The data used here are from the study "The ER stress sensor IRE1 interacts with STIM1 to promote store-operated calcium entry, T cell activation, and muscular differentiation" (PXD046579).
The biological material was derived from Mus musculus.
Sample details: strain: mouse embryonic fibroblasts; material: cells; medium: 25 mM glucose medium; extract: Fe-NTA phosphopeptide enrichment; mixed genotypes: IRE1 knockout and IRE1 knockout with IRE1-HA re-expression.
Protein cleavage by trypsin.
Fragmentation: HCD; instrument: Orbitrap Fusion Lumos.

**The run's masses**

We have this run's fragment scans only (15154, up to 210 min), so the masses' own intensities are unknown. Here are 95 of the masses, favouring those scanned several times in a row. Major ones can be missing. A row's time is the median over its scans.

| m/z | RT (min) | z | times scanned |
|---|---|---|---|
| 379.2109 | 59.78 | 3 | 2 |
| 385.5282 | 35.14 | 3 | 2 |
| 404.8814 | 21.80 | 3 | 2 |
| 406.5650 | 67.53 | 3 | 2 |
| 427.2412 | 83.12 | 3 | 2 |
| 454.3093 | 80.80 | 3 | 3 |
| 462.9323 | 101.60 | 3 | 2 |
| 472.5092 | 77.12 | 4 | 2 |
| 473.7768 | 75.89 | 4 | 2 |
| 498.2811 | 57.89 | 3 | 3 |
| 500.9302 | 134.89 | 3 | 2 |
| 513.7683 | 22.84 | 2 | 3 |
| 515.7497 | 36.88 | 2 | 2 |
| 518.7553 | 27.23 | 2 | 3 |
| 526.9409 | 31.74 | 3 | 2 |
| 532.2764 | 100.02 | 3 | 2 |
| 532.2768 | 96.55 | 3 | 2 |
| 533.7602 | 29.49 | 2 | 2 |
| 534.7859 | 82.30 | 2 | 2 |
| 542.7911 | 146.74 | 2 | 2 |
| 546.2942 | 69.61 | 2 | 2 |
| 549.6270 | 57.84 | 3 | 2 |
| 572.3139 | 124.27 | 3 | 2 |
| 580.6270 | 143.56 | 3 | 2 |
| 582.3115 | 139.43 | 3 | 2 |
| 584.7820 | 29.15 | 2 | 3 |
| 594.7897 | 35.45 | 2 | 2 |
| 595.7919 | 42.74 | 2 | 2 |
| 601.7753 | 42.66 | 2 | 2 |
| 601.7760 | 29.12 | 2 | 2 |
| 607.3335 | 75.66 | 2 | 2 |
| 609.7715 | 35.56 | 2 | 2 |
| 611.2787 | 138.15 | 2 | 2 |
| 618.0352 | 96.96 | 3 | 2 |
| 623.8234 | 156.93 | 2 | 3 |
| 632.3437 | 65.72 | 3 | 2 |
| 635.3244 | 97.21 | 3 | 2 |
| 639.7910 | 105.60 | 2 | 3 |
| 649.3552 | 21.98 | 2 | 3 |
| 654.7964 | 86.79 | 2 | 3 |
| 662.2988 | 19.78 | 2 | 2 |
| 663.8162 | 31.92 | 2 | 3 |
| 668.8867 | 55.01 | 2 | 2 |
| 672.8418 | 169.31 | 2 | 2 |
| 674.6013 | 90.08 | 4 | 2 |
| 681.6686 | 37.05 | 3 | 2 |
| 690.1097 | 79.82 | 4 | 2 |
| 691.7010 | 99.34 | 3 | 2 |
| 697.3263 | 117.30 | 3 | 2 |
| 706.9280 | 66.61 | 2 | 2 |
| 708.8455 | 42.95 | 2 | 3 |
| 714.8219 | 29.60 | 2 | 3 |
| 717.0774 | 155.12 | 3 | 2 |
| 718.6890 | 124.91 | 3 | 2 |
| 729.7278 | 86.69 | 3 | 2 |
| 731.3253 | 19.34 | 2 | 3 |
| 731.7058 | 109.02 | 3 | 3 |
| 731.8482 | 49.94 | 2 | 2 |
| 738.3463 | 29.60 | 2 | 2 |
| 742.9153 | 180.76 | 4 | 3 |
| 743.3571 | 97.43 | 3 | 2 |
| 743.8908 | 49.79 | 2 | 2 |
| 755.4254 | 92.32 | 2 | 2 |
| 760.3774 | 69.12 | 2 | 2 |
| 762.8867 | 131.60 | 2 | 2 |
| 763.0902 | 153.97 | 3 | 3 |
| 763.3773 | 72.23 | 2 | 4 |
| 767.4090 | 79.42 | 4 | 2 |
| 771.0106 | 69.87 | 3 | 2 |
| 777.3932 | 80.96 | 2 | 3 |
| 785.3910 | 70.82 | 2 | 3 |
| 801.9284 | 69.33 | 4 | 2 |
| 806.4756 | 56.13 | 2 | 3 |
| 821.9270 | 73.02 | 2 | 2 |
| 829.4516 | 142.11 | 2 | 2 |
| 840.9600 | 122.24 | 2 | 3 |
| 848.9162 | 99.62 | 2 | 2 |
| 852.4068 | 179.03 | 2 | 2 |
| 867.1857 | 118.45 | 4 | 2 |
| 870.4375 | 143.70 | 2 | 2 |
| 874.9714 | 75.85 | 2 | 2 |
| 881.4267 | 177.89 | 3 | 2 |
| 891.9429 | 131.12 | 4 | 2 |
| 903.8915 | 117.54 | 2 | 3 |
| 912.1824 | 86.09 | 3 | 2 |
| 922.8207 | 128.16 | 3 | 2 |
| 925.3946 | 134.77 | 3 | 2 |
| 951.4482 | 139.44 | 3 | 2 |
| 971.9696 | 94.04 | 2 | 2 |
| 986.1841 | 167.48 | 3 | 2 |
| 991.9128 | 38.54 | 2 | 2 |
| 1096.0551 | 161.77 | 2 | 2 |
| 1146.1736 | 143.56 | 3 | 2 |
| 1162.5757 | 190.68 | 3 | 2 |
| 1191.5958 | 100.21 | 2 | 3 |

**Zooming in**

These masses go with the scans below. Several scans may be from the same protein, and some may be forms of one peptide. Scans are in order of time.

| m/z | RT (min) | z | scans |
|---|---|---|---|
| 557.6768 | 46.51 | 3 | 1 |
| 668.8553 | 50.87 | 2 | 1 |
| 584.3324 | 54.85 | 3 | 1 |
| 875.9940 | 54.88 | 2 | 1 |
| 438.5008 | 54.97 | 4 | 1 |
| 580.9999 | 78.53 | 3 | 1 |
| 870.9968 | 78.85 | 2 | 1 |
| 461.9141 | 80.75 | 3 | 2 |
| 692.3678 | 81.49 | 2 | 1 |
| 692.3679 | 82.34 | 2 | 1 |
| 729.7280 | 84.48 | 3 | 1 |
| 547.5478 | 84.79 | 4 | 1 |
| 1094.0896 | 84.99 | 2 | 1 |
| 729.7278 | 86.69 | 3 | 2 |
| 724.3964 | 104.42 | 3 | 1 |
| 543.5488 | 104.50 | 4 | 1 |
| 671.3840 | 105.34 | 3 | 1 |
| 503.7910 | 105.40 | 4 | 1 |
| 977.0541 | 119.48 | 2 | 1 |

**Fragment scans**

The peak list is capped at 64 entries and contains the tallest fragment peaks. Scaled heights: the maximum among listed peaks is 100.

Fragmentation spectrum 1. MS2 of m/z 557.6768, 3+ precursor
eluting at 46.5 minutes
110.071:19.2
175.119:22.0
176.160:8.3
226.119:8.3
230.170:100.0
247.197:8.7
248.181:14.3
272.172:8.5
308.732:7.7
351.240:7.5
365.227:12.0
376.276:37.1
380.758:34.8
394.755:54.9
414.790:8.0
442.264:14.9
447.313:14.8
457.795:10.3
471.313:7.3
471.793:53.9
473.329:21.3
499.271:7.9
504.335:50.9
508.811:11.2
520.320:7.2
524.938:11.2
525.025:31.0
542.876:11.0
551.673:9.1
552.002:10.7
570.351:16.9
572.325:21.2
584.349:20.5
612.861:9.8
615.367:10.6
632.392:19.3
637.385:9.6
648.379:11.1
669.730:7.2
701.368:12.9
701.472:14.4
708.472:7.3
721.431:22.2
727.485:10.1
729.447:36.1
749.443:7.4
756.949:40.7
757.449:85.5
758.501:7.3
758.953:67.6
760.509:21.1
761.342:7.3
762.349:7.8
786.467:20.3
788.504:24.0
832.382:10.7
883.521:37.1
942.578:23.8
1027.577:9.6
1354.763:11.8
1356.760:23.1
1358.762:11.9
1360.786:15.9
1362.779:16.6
Hits:
  (tmt)-GK(tmt)GSPGPQGAK(tmt) (0.99)
Matched peaks:
230.170 tag ion
351.240 b3^2
365.227 y5^2
376.276 y1
394.755 b4^2
442.264 y7^2
447.313 y2
471.793 b6^2
504.335 y3
520.320 b7^2
551.673 precursor-18^3
552.002 precursor-17^3
584.349 b8^2
612.861 b9^2
615.367 y4-17
632.392 y4
648.379 b10^2
701.472 b3
729.447 y5
760.509 a4
786.467 y6
788.504 b4
883.521 y7
942.578 b6
1027.577 y9

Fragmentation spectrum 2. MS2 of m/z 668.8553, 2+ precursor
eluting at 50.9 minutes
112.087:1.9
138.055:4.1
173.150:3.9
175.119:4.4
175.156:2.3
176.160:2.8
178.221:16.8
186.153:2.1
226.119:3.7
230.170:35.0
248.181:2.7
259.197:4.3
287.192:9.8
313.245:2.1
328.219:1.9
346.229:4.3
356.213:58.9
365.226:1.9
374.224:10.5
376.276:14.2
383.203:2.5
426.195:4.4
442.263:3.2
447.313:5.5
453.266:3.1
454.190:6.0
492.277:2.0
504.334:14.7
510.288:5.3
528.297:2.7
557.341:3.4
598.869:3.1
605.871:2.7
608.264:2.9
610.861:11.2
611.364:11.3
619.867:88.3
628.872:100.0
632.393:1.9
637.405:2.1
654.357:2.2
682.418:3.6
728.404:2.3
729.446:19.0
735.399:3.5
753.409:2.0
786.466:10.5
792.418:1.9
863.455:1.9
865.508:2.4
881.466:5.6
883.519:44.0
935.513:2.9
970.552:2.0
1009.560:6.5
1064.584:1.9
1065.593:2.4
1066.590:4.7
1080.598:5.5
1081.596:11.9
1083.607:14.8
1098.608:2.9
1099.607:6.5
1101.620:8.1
Compared with scan 1, this peptide measures about 334.31 Da lighter. The peaks in common include that scan's y2, y3, y4, y5, y5^2, y6, y7 and y7^2. Shifted by that mass: scan 1's b4 to 454.190 (b2 here), b6 to 608.264 (b4 here).
Hits:
  (tmt)-GS(ph)PGPQGAK(tmt) (0.99)
Matched peaks:
226.119 int(PQ)
230.170 tag ion
259.197 a1
287.192 b1
356.213 b2-98
365.226 y5^2
376.276 y1
426.195 a2
442.263 y7^2
447.313 y2
453.266 b3-98
454.190 b2
504.334 y3
510.288 b4-98
608.264 b4
619.867 precursor-98^2
632.393 y4
729.446 y5
735.399 b6-98
786.466 y6
792.418 b7-98
863.455 b8-98
883.519 y7

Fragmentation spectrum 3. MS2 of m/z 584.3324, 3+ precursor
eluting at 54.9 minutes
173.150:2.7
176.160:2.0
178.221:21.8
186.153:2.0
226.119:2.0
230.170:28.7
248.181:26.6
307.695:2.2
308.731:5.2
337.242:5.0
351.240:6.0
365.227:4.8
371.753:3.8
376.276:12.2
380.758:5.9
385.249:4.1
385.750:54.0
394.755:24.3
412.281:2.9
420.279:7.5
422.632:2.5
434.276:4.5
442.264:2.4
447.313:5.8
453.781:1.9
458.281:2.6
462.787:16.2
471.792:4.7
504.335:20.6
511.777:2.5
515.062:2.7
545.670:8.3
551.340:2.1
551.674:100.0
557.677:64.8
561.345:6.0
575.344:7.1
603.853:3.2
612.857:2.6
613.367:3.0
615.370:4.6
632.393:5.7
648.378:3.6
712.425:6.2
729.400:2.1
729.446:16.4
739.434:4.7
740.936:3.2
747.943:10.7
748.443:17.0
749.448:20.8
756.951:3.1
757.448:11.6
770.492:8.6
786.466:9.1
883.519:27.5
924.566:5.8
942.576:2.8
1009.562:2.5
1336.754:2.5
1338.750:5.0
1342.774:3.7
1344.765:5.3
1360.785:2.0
Relative to scan 1, this peptide measures about 79.97 Da heavier. The peaks in common include that scan's y2, y3, y4, y5, y5^2, y6, y7 and y7^2. Shifted by that mass, divided by the ion's charge: scan 1's b6^2 to 511.777.
Hits:
  (tmt)-GK(tmt)GS(ph)PGPQGAK(tmt) (0.99)
Matched peaks:
226.119 int(PQ)
230.170 tag ion
351.240 b3^2
365.227 y5^2
376.276 y1
385.750 b4-98^2
434.276 b5-98^2
442.264 y7^2
447.313 y2
462.787 b6-98^2
504.335 y3
511.777 b6^2
551.674 precursor-98^3
575.344 b8-98^2
603.853 b9-98^2
615.370 y4-17
632.393 y4
712.425 y5-17
729.446 y5
770.492 b4-98
786.466 y6
883.519 y7
924.566 b6-98
1009.562 y9-98

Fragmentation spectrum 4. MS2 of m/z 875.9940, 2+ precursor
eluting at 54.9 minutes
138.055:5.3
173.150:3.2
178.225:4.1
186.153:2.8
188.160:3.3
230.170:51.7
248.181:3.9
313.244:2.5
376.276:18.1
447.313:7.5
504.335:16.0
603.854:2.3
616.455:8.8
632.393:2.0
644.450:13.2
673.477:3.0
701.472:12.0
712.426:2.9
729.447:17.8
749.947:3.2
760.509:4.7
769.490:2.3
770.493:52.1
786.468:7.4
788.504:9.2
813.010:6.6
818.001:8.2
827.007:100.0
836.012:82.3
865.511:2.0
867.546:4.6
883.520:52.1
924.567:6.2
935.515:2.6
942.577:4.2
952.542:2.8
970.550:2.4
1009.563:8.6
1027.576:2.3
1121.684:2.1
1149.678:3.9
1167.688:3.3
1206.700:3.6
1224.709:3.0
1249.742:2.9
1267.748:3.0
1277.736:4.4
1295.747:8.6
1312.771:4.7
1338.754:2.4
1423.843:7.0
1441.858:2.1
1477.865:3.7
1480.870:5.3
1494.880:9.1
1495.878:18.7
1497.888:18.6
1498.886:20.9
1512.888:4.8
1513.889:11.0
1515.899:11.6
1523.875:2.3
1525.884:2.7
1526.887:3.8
Same neutral mass as scan 3, at another charge and at about the same time. Recurring here: scan 3's y1, y2, y3, y4, y5, y6 and y7.
Hits:
  (tmt)-GK(tmt)GS(ph)PGPQGAK(tmt) (0.99)
Matched peaks:
230.170 tag ion
376.276 y1
447.313 y2
504.335 y3
603.854 b9-98^2
616.455 a2
632.393 y4
644.450 b2
673.477 a3
701.472 b3
712.426 y5-17
729.447 y5
770.493 b4-98
786.468 y6
827.007 precursor-98^2
867.546 b5-98
883.520 y7
924.567 b6-98
952.542 y8-98
1009.563 y9-98
1149.678 b8-98
1206.700 b9-98
1277.736 b10-98

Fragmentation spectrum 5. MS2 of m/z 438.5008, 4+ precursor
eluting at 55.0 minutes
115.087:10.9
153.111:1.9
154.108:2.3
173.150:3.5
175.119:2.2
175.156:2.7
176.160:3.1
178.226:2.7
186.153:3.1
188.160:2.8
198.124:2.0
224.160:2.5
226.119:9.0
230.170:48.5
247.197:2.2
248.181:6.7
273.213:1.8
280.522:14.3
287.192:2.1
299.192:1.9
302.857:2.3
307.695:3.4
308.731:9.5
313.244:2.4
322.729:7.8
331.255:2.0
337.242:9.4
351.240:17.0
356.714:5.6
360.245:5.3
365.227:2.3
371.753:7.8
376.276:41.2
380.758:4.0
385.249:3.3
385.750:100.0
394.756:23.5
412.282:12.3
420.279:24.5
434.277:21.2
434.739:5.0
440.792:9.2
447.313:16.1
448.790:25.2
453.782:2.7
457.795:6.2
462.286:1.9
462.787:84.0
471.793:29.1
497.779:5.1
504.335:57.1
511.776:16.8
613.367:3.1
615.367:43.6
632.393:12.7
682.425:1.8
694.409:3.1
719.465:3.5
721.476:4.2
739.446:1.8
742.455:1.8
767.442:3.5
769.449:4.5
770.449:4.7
Same neutral mass as scan 4, at another charge and at about the same time. Recurring here: scan 4's y1, y2, y3 and y4.
Hits:
  (tmt)-GK(tmt)GS(ph)PGPQGAK(tmt) (0.99)
Matched peaks:
198.124 int(PQ-28)
224.160 y2^2
226.119 int(PQ)
230.170 tag ion
287.192 b1
322.729 b2^2
351.240 b3^2
356.714 y5-17^2
365.227 y5^2
376.276 y1
385.750 b4-98^2
434.277 b5-98^2
434.739 b4^2
447.313 y2
462.787 b6-98^2
504.335 y3
511.776 b6^2
615.367 y4-17
632.393 y4

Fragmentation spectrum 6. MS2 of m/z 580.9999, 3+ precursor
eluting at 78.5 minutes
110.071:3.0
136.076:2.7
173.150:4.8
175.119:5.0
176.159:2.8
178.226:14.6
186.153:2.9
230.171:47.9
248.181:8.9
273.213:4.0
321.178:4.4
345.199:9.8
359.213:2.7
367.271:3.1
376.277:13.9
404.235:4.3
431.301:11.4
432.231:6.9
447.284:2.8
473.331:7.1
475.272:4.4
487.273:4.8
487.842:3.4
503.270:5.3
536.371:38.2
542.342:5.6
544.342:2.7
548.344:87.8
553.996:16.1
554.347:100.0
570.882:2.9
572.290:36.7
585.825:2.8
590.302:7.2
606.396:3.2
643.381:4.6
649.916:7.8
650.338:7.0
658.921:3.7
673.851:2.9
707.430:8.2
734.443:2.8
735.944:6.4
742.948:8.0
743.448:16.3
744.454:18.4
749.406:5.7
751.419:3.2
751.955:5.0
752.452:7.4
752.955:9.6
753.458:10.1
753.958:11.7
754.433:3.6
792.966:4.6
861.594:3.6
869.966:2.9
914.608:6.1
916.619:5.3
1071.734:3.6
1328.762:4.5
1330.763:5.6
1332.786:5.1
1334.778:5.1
Hits:
  (tmt)-DSAS(ph)PIQK(tmt)K(tmt) (0.99)
Matched peaks:
230.171 tag ion
345.199 b1
367.271 y2^2
376.277 y1
404.235 a2
431.301 y3^2
432.231 b2
475.272 a3
487.842 y4^2
503.270 b3
536.371 y5^2
548.344 precursor-98^3
570.882 y6-98^2
572.290 b4-98
606.396 y7-98^2
649.916 y8-98^2
861.594 y3
1071.734 y5

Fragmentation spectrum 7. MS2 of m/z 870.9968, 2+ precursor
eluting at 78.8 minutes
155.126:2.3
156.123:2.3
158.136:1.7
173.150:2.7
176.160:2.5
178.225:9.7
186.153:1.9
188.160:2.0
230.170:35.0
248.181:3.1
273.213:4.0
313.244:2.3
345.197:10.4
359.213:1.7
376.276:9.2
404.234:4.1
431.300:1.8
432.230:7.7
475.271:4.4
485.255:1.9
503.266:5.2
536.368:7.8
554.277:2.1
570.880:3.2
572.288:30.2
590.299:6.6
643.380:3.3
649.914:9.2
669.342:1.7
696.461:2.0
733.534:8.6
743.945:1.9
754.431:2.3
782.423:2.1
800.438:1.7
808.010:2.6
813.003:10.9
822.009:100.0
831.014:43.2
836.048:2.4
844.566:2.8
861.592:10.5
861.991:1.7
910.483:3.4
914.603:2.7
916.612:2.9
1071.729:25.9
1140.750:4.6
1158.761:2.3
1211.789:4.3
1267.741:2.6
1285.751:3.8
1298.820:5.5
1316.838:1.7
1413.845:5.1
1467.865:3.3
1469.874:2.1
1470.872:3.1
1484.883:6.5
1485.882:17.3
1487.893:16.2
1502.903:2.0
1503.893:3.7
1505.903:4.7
The same neutral mass as scan 6, at another charge and at about the same time. The peaks in common include scan 6's b1, b2, b3, y1, y3, y5 and y5^2.
Hits:
  (tmt)-DSAS(ph)PIQK(tmt)K(tmt) (0.99)
Matched peaks:
230.170 tag ion
345.197 b1
376.276 y1
404.234 a2
432.230 b2
475.271 a3
485.255 b3-18
503.266 b3
536.368 y5^2
570.880 y6-98^2
572.288 b4-98
649.914 y8-98^2
669.342 b5-98
696.461 int(PIQK(tmt))
733.534 y2
782.423 b6-98
822.009 precursor-98^2
844.566 y3-17
861.592 y3
861.991 precursor-18^2
910.483 b7-98
1071.729 y5
1140.750 y6-98
1211.789 y7-98
1267.741 b8-98
1298.820 y8-98

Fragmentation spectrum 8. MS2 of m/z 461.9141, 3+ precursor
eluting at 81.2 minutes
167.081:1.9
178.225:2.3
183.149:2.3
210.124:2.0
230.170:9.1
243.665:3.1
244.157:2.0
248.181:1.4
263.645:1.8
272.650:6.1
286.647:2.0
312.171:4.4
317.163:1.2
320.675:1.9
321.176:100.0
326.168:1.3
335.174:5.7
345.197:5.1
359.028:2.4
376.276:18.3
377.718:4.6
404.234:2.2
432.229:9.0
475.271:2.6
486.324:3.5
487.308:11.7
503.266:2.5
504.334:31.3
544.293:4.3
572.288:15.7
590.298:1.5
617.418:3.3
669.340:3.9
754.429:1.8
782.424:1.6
Relative to scan 6, the neutral mass is about 357.26 Da lighter. Recurring here: scan 6's b1, b2, b3 and y1. Shifted by that mass: that scan's y3 to 504.334 (y2 here).
Hits:
  (tmt)-DSAS(ph)PIQK(tmt) (0.99)
Matched peaks:
230.170 tag ion
244.157 y2-17^2
345.197 b1
376.276 y1
404.234 a2
432.229 b2
475.271 a3
486.324 y2-18
487.308 y2-17
503.266 b3
504.334 y2
572.288 b4-98
617.418 y3
669.340 b5-98
782.424 b6-98

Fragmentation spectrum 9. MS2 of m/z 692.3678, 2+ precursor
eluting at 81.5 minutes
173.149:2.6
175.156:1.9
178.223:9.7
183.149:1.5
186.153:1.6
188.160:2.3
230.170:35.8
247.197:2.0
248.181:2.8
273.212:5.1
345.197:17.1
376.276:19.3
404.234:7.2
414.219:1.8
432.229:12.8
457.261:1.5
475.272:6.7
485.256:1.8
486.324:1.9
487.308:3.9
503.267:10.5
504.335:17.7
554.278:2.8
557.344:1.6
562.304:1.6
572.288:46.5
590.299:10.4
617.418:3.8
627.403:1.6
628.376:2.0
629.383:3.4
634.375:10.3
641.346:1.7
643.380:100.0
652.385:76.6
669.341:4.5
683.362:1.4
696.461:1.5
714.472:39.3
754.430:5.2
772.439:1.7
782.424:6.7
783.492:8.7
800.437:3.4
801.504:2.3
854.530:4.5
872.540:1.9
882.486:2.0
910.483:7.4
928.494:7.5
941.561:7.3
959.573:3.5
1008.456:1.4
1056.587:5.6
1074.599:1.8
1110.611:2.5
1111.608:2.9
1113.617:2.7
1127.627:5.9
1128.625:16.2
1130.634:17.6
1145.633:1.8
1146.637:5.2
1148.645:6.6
Same neutral mass as scan 8, at another charge and at about the same time. Recurring here: that scan's b1, b2, b3, y1, y2 and y3.
Hits:
  (tmt)-DSAS(ph)PIQK(tmt) (0.99)
Matched peaks:
230.170 tag ion
345.197 b1
376.276 y1
404.234 a2
414.219 b2-18
432.229 b2
475.272 a3
485.256 b3-18
486.324 y2-18
487.308 y2-17
503.267 b3
504.335 y2
572.288 b4-98
617.418 y3
643.380 precursor-98^2
669.341 b5-98
683.362 precursor-18^2
696.461 y4-18
714.472 y4
782.424 b6-98
783.492 y5-98
854.530 y6-98
910.483 b7-98
941.561 y7-98
1008.456 b7

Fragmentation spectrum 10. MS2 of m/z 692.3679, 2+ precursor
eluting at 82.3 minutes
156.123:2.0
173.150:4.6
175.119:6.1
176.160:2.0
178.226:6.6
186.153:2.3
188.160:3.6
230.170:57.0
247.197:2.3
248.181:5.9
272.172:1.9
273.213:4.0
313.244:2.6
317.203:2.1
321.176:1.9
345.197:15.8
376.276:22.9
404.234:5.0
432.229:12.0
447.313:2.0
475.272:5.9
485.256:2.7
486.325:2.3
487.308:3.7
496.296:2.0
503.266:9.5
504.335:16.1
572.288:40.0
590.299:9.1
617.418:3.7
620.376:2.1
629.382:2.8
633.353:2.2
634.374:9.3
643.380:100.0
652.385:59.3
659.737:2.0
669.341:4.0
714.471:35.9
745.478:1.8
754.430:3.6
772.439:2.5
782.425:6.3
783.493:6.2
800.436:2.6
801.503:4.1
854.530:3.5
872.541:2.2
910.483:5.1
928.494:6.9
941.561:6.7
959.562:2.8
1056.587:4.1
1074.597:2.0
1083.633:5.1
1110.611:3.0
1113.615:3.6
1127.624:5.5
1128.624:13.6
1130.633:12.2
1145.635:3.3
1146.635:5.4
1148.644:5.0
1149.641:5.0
Same precursor as scan 9. Shared peaks include scan 9's b1, b2, b3, y1, y2, y3 and y4.
Hits:
  (tmt)-DSAS(ph)PIQK(tmt) (0.99)
Matched peaks:
230.170 tag ion
317.203 a1
345.197 b1
376.276 y1
404.234 a2
432.229 b2
475.272 a3
485.256 b3-18
486.325 y2-18
487.308 y2-17
503.266 b3
504.335 y2
572.288 b4-98
617.418 y3
643.380 precursor-98^2
669.341 b5-98
714.471 y4
782.425 b6-98
783.493 y5-98
854.530 y6-98
910.483 b7-98
941.561 y7-98

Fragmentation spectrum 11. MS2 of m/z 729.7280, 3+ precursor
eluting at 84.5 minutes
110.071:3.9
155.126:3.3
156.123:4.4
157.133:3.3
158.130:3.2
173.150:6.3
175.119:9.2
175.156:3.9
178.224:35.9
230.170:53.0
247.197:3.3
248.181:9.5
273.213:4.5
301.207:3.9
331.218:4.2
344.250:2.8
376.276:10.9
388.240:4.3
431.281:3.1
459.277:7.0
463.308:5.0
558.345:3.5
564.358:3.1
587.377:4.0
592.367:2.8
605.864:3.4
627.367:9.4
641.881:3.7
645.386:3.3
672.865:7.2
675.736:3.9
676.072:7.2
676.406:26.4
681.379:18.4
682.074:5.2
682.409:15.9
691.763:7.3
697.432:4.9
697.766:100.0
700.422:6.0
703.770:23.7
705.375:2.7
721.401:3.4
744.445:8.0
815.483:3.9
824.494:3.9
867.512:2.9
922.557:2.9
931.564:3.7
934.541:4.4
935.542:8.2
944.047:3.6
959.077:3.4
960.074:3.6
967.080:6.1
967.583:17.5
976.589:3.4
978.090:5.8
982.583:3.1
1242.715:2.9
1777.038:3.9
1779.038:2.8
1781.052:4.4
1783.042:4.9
Hits:
  (tmt)-ASAVS(ph)PEK(tmt)APM(ox)TSK(tmt) (0.90)
Matched peaks:
230.170 tag ion
273.213 a1
301.207 b1
376.276 y1
388.240 b2
431.281 a3
459.277 b3
463.308 y2
558.345 b4
564.358 y3
605.864 b8-98^2
627.367 b5-98
744.445 y5-64
815.483 y6-64

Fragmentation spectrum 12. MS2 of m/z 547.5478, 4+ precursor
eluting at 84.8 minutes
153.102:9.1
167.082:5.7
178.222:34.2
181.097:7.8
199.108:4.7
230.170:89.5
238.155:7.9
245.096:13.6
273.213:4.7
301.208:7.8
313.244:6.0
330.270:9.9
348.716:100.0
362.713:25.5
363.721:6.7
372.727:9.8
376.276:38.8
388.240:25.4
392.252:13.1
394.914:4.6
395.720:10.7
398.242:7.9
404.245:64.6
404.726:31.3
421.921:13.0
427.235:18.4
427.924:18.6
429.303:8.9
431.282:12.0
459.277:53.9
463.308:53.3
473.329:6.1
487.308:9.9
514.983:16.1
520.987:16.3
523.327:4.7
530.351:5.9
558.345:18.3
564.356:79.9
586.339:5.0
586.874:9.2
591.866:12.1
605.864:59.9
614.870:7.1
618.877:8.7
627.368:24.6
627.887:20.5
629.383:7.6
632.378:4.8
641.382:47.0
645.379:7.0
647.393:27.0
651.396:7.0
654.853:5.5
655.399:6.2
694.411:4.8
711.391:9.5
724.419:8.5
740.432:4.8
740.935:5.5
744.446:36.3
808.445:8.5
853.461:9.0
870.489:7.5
Same neutral mass as scan 11, at another charge and at about the same time. Recurring here: that scan's b1, b2, b3, b4, y1, y2 and y3.
Hits:
  (tmt)-ASAVS(ph)PEK(tmt)APM(ox)TSK(tmt) (0.99)
Matched peaks:
230.170 tag ion
245.096 int(PM(ox))
273.213 a1
301.208 b1
372.727 y5-64^2
376.276 y1
388.240 b2
395.720 y5-18^2
404.726 y5^2
429.303 int(K(tmt)A)
431.282 a3
459.277 b3
463.308 y2
487.308 int(EK(tmt))
530.351 a4
558.345 b4
564.356 y3
586.874 y7-64^2
605.864 b8-98^2
618.877 y7^2
627.368 b5-98
641.382 b9-98^2
647.393 y4-64
654.853 b8^2
655.399 int(PEK(tmt)A)
711.391 y4
724.419 b6-98
744.446 y5-64
808.445 y5
853.461 b7-98

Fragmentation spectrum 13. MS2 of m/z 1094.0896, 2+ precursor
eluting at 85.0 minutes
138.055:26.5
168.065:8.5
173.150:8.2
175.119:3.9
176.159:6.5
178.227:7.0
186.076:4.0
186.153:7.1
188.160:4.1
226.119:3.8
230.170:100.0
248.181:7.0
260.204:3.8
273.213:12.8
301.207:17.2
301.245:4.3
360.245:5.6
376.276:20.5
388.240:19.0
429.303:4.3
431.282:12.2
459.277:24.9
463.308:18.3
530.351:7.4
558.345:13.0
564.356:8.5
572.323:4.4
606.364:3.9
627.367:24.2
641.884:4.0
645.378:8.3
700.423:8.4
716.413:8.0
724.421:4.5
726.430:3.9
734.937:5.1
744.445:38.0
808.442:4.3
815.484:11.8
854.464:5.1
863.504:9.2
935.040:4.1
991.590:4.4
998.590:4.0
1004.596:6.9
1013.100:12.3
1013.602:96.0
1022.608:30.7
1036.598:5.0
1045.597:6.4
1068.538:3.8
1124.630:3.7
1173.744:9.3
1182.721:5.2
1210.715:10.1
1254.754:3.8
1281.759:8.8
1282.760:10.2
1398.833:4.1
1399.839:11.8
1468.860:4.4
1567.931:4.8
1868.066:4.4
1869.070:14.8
Same neutral mass as scan 11, in a different charge state. The peaks in common include that scan's b1, b2, b3, b4, y1, y2 and y3.
Hits:
  (tmt)-ASAVS(ph)PEK(tmt)APM(ox)TSK(tmt) (0.99)
Matched peaks:
230.170 tag ion
273.213 a1
301.207 b1
360.245 a2
376.276 y1
388.240 b2
431.282 a3
459.277 b3
463.308 y2
530.351 a4
558.345 b4
564.356 y3
627.367 b5-98
724.421 b6-98
744.445 y5-64
808.442 y5
815.484 y6-64
1210.715 b8-98
1281.759 b9-98
1282.760 b9-98 iso1
1398.833 y9-64

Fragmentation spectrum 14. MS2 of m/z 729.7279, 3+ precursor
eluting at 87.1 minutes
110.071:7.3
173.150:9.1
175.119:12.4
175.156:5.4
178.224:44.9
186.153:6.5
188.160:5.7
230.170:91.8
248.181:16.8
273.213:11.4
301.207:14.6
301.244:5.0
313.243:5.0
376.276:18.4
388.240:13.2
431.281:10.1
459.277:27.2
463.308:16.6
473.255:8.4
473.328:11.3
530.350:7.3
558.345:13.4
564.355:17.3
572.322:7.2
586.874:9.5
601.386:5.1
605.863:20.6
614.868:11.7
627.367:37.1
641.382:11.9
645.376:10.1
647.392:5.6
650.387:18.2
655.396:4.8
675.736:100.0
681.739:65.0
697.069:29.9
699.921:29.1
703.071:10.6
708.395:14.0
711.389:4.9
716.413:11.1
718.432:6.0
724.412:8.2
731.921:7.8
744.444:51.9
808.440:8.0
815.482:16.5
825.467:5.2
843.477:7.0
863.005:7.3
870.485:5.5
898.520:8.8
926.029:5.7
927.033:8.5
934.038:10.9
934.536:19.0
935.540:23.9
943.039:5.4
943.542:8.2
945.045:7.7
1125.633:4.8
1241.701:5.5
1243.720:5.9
The same neutral mass as scan 12, at another charge, but 2 min later. Recurring here: scan 12's b2, b3, b4, y1, y2, y3, y4 and y5.
Hits:
  (tmt)-ASAVS(ph)PEK(tmt)APM(ox)TSK(tmt) (0.99)
Matched peaks:
230.170 tag ion
273.213 a1
301.207 b1
376.276 y1
388.240 b2
431.281 a3
459.277 b3
463.308 y2
530.350 a4
558.345 b4
564.355 y3
605.863 b8-98^2
627.367 b5-98
641.382 b9-98^2
647.392 y4-64
655.396 int(PEK(tmt)A)
697.069 precursor-98^3
699.921 y9-64^2
708.395 precursor-64^3
711.389 y4
724.412 b6-98
731.921 y9^2
744.444 y5-64
808.440 y5
815.482 y6-64

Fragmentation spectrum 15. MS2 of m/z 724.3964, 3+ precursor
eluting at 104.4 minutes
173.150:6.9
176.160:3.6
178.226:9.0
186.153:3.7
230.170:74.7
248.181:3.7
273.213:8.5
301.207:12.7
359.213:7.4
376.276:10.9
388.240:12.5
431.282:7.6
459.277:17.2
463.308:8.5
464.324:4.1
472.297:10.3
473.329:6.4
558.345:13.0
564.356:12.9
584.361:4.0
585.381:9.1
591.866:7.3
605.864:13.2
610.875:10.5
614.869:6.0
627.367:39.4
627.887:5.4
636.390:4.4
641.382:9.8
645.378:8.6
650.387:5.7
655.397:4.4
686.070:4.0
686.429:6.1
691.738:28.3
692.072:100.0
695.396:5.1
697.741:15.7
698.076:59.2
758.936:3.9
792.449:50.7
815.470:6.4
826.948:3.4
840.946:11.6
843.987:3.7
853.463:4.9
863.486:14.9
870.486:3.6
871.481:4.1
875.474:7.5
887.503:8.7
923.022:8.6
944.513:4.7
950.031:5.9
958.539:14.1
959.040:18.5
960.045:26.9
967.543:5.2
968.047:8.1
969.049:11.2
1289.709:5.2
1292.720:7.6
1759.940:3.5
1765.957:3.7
Compared with scan 14, the neutral mass is about 15.99 Da lighter. Recurring here: that scan's b1, b2, b3, b4, y1, y2 and y3. Moved by the same mass: that scan's y4 to 695.396, y5 to 792.449.
Hits:
  (tmt)-ASAVS(ph)PEK(tmt)APMTSK(tmt) (0.99)
Matched peaks:
230.170 tag ion
273.213 a1
301.207 b1
376.276 y1
388.240 b2
431.282 a3
459.277 b3
463.308 y2
558.345 b4
564.356 y3
584.361 int(PEK(tmt))
605.864 b8-98^2
610.875 y7^2
627.367 b5-98
641.382 b9-98^2
655.397 int(PEK(tmt)A)
691.738 precursor-98^3
695.396 y4
792.449 y5
853.463 b7-98
863.486 y6

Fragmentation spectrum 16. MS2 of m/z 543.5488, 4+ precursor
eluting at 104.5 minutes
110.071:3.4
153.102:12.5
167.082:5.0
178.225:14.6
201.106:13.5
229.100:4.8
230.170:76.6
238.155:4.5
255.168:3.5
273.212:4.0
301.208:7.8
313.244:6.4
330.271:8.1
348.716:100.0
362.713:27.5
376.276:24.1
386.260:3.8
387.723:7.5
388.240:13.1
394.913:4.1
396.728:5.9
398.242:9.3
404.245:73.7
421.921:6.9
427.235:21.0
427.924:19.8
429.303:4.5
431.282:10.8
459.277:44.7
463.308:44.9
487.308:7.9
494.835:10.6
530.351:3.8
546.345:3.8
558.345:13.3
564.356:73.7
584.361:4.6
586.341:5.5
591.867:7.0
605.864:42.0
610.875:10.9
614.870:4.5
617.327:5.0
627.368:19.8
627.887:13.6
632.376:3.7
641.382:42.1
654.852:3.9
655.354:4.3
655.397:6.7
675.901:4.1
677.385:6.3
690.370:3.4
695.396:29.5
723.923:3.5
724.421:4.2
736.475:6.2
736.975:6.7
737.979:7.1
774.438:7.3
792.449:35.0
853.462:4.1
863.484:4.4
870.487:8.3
The same neutral mass as scan 15, at another charge and at about the same time. Shared peaks include scan 15's b4, y1, y2, y3, y4, y5, y6 and y7^2.
Hits:
  (tmt)-ASAVS(ph)PEK(tmt)APMTSK(tmt) (0.99)
Matched peaks:
201.106 int(PM-28)
229.100 int(PM)
230.170 tag ion
273.212 a1
301.208 b1
376.276 y1
387.723 y5-18^2
388.240 b2
396.728 y5^2
429.303 int(K(tmt)A)
431.282 a3
459.277 b3
463.308 y2
487.308 int(EK(tmt))
530.351 a4
546.345 y3-18
558.345 b4
564.356 y3
584.361 int(PEK(tmt))
605.864 b8-98^2
610.875 y7^2
627.368 b5-98
641.382 b9-98^2
654.852 b8^2
655.354 b8^2 iso1
655.397 int(PEK(tmt)A)
677.385 y4-18
690.370 b9^2
695.396 y4
723.923 y9^2
724.421 b6-98
774.438 y5-18
792.449 y5
853.462 b7-98
863.484 y6

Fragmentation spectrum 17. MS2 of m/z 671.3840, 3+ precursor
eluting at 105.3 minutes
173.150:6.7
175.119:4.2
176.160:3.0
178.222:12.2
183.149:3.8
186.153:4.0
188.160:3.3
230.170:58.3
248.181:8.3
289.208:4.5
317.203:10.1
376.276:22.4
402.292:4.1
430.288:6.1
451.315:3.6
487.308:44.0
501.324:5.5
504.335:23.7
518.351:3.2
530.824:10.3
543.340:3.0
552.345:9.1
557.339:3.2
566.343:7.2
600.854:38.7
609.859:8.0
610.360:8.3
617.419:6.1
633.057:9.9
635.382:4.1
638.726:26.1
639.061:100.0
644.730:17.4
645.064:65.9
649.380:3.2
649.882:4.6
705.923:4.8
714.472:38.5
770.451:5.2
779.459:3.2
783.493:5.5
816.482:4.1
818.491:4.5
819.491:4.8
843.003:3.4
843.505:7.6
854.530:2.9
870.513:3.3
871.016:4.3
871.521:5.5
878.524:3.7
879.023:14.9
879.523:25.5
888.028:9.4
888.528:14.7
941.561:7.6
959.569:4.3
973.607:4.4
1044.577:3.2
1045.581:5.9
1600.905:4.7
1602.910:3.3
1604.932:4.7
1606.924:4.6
Against scan 10, this peptide measures about 628.41 Da heavier. Shared peaks include that scan's y1, y2, y3 and y4. Shifted by that mass: scan 10's b1 to 973.607 (b5 here).
Hits:
  (tmt)-SLAK(tmt)DSAS(ph)PIQK(tmt) (0.99)
Matched peaks:
230.170 tag ion
289.208 a1
317.203 b1
376.276 y1
402.292 a2
430.288 b2
487.308 b5^2
501.324 b3
504.335 y2
530.824 b6^2
557.339 b7-18^2
566.343 b7^2
600.854 b8-98^2
617.419 y3
638.726 precursor-98^3
649.380 b9-98^2
649.882 b9-98^2 iso1
705.923 b10-98^2
714.472 y4
783.493 y5-98
854.530 y6-98
941.561 y7-98
973.607 b5

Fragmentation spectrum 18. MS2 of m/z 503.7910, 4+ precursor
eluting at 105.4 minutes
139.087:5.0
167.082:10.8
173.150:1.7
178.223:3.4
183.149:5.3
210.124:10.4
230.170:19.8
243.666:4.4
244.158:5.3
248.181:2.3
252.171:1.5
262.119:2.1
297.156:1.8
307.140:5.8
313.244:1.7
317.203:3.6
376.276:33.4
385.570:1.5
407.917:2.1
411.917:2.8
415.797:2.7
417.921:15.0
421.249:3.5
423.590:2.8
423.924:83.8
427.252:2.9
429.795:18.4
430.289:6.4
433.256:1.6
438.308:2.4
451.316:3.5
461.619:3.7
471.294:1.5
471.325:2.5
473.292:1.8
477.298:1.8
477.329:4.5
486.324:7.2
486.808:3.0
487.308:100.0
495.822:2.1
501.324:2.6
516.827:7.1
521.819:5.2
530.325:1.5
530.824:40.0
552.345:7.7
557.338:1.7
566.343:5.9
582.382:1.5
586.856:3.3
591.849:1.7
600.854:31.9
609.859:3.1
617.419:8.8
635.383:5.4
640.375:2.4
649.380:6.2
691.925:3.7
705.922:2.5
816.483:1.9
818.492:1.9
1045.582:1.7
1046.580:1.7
The same neutral mass as scan 17, at another charge and at about the same time. Recurring here: scan 17's b1, b2, b3, b5^2, b6^2, b7^2, y1 and y3.
Hits:
  (tmt)-SLAK(tmt)DSAS(ph)PIQK(tmt) (0.85)
  (tmt)-SLAK(tmt)DS(ph)ASPIQK(tmt) (0.15)
The peaks do not settle the modification site.
Matched peaks for the first candidate:
230.170 tag ion
244.158 y2-17^2
317.203 b1
376.276 y1
429.795 b4^2
430.289 b2
473.292 int(K(tmt)D)
486.324 y2-18
487.308 b5^2
501.324 b3
521.819 b6-18^2
530.824 b6^2
557.338 b7-18^2
566.343 b7^2
600.854 b8-98^2
617.419 y3
649.380 b9-98^2
705.922 b10-98^2

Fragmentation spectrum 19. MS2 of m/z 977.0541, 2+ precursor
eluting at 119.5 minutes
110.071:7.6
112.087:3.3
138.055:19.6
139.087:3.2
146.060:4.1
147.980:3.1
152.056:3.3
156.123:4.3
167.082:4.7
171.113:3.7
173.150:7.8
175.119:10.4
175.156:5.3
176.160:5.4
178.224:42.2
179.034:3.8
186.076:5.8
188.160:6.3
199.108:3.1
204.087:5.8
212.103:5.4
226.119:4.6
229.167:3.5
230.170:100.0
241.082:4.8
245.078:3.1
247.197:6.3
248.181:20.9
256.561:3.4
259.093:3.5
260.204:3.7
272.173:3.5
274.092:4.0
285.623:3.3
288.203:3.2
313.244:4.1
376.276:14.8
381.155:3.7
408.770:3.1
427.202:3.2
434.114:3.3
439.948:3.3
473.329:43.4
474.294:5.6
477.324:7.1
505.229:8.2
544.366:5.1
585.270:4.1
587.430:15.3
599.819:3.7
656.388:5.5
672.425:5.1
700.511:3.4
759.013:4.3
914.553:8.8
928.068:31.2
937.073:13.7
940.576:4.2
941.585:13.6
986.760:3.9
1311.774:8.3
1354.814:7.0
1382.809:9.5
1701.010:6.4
Hits:
  (tmt)-K(tmt)LS(ph)GDLEAGAPK(tmt) (0.99)
Matched peaks:
226.119 int(GAP)
230.170 tag ion
376.276 y1
473.329 y2
544.366 y3
587.430 b1
656.388 b9-98^2
672.425 y5
700.511 b2
914.553 y7
928.068 precursor-98^2
941.585 b5-98
1311.774 b9-98
1382.809 b10-98

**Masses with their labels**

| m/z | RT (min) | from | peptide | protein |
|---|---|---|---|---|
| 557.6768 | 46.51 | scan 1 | (tmt)-GK(tmt)GSPGPQGAK(tmt) | Tcof1 |
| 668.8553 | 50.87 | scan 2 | (tmt)-GS(ph)PGPQGAK(tmt) | Tcof1 |
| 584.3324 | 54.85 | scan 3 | (tmt)-GK(tmt)GS(ph)PGPQGAK(tmt) | Tcof1 |
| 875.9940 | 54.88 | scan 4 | (tmt)-GK(tmt)GS(ph)PGPQGAK(tmt) | Tcof1 |
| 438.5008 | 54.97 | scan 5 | (tmt)-GK(tmt)GS(ph)PGPQGAK(tmt) | Tcof1 |
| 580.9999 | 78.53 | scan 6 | (tmt)-DSAS(ph)PIQK(tmt)K(tmt) | Tcof1 |
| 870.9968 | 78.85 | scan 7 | (tmt)-DSAS(ph)PIQK(tmt)K(tmt) | Tcof1 |
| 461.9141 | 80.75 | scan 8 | (tmt)-DSAS(ph)PIQK(tmt) | Tcof1 |
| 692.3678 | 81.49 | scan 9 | (tmt)-DSAS(ph)PIQK(tmt) | Tcof1 |
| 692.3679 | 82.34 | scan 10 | (tmt)-DSAS(ph)PIQK(tmt) | Tcof1 |
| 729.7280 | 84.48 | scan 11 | (tmt)-ASAVS(ph)PEK(tmt)APM(ox)TSK(tmt) | Tcof1 |
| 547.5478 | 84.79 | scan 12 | (tmt)-ASAVS(ph)PEK(tmt)APM(ox)TSK(tmt) | Tcof1 |
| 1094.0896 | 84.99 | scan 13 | (tmt)-ASAVS(ph)PEK(tmt)APM(ox)TSK(tmt) | Tcof1 |
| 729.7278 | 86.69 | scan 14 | (tmt)-ASAVS(ph)PEK(tmt)APM(ox)TSK(tmt) | Tcof1 |
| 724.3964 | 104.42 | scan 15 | (tmt)-ASAVS(ph)PEK(tmt)APMTSK(tmt) | Tcof1 |
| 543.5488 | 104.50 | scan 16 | (tmt)-ASAVS(ph)PEK(tmt)APMTSK(tmt) | Tcof1 |
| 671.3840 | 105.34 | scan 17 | (tmt)-SLAK(tmt)DSAS(ph)PIQK(tmt) | Tcof1 |
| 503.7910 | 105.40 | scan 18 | (tmt)-SLAK(tmt)DSAS(ph)PIQK(tmt) (site uncertain) | Tcof1 |
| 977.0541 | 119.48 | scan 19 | (tmt)-K(tmt)LS(ph)GDLEAGAPK(tmt) | Tcof1 |

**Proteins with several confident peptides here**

- Scans 1, 2, 3, 4, 5, 6, 7, 8, 9, 10, 11, 12, 13, 14, 15, 16, 17, 18 and 19: 7 peptides of Treacle protein (Tcof1, O08784). These scans cover residues 1189-1200, 1212-1225, 1239-1249 and 1296-1308 of its 1320 residues.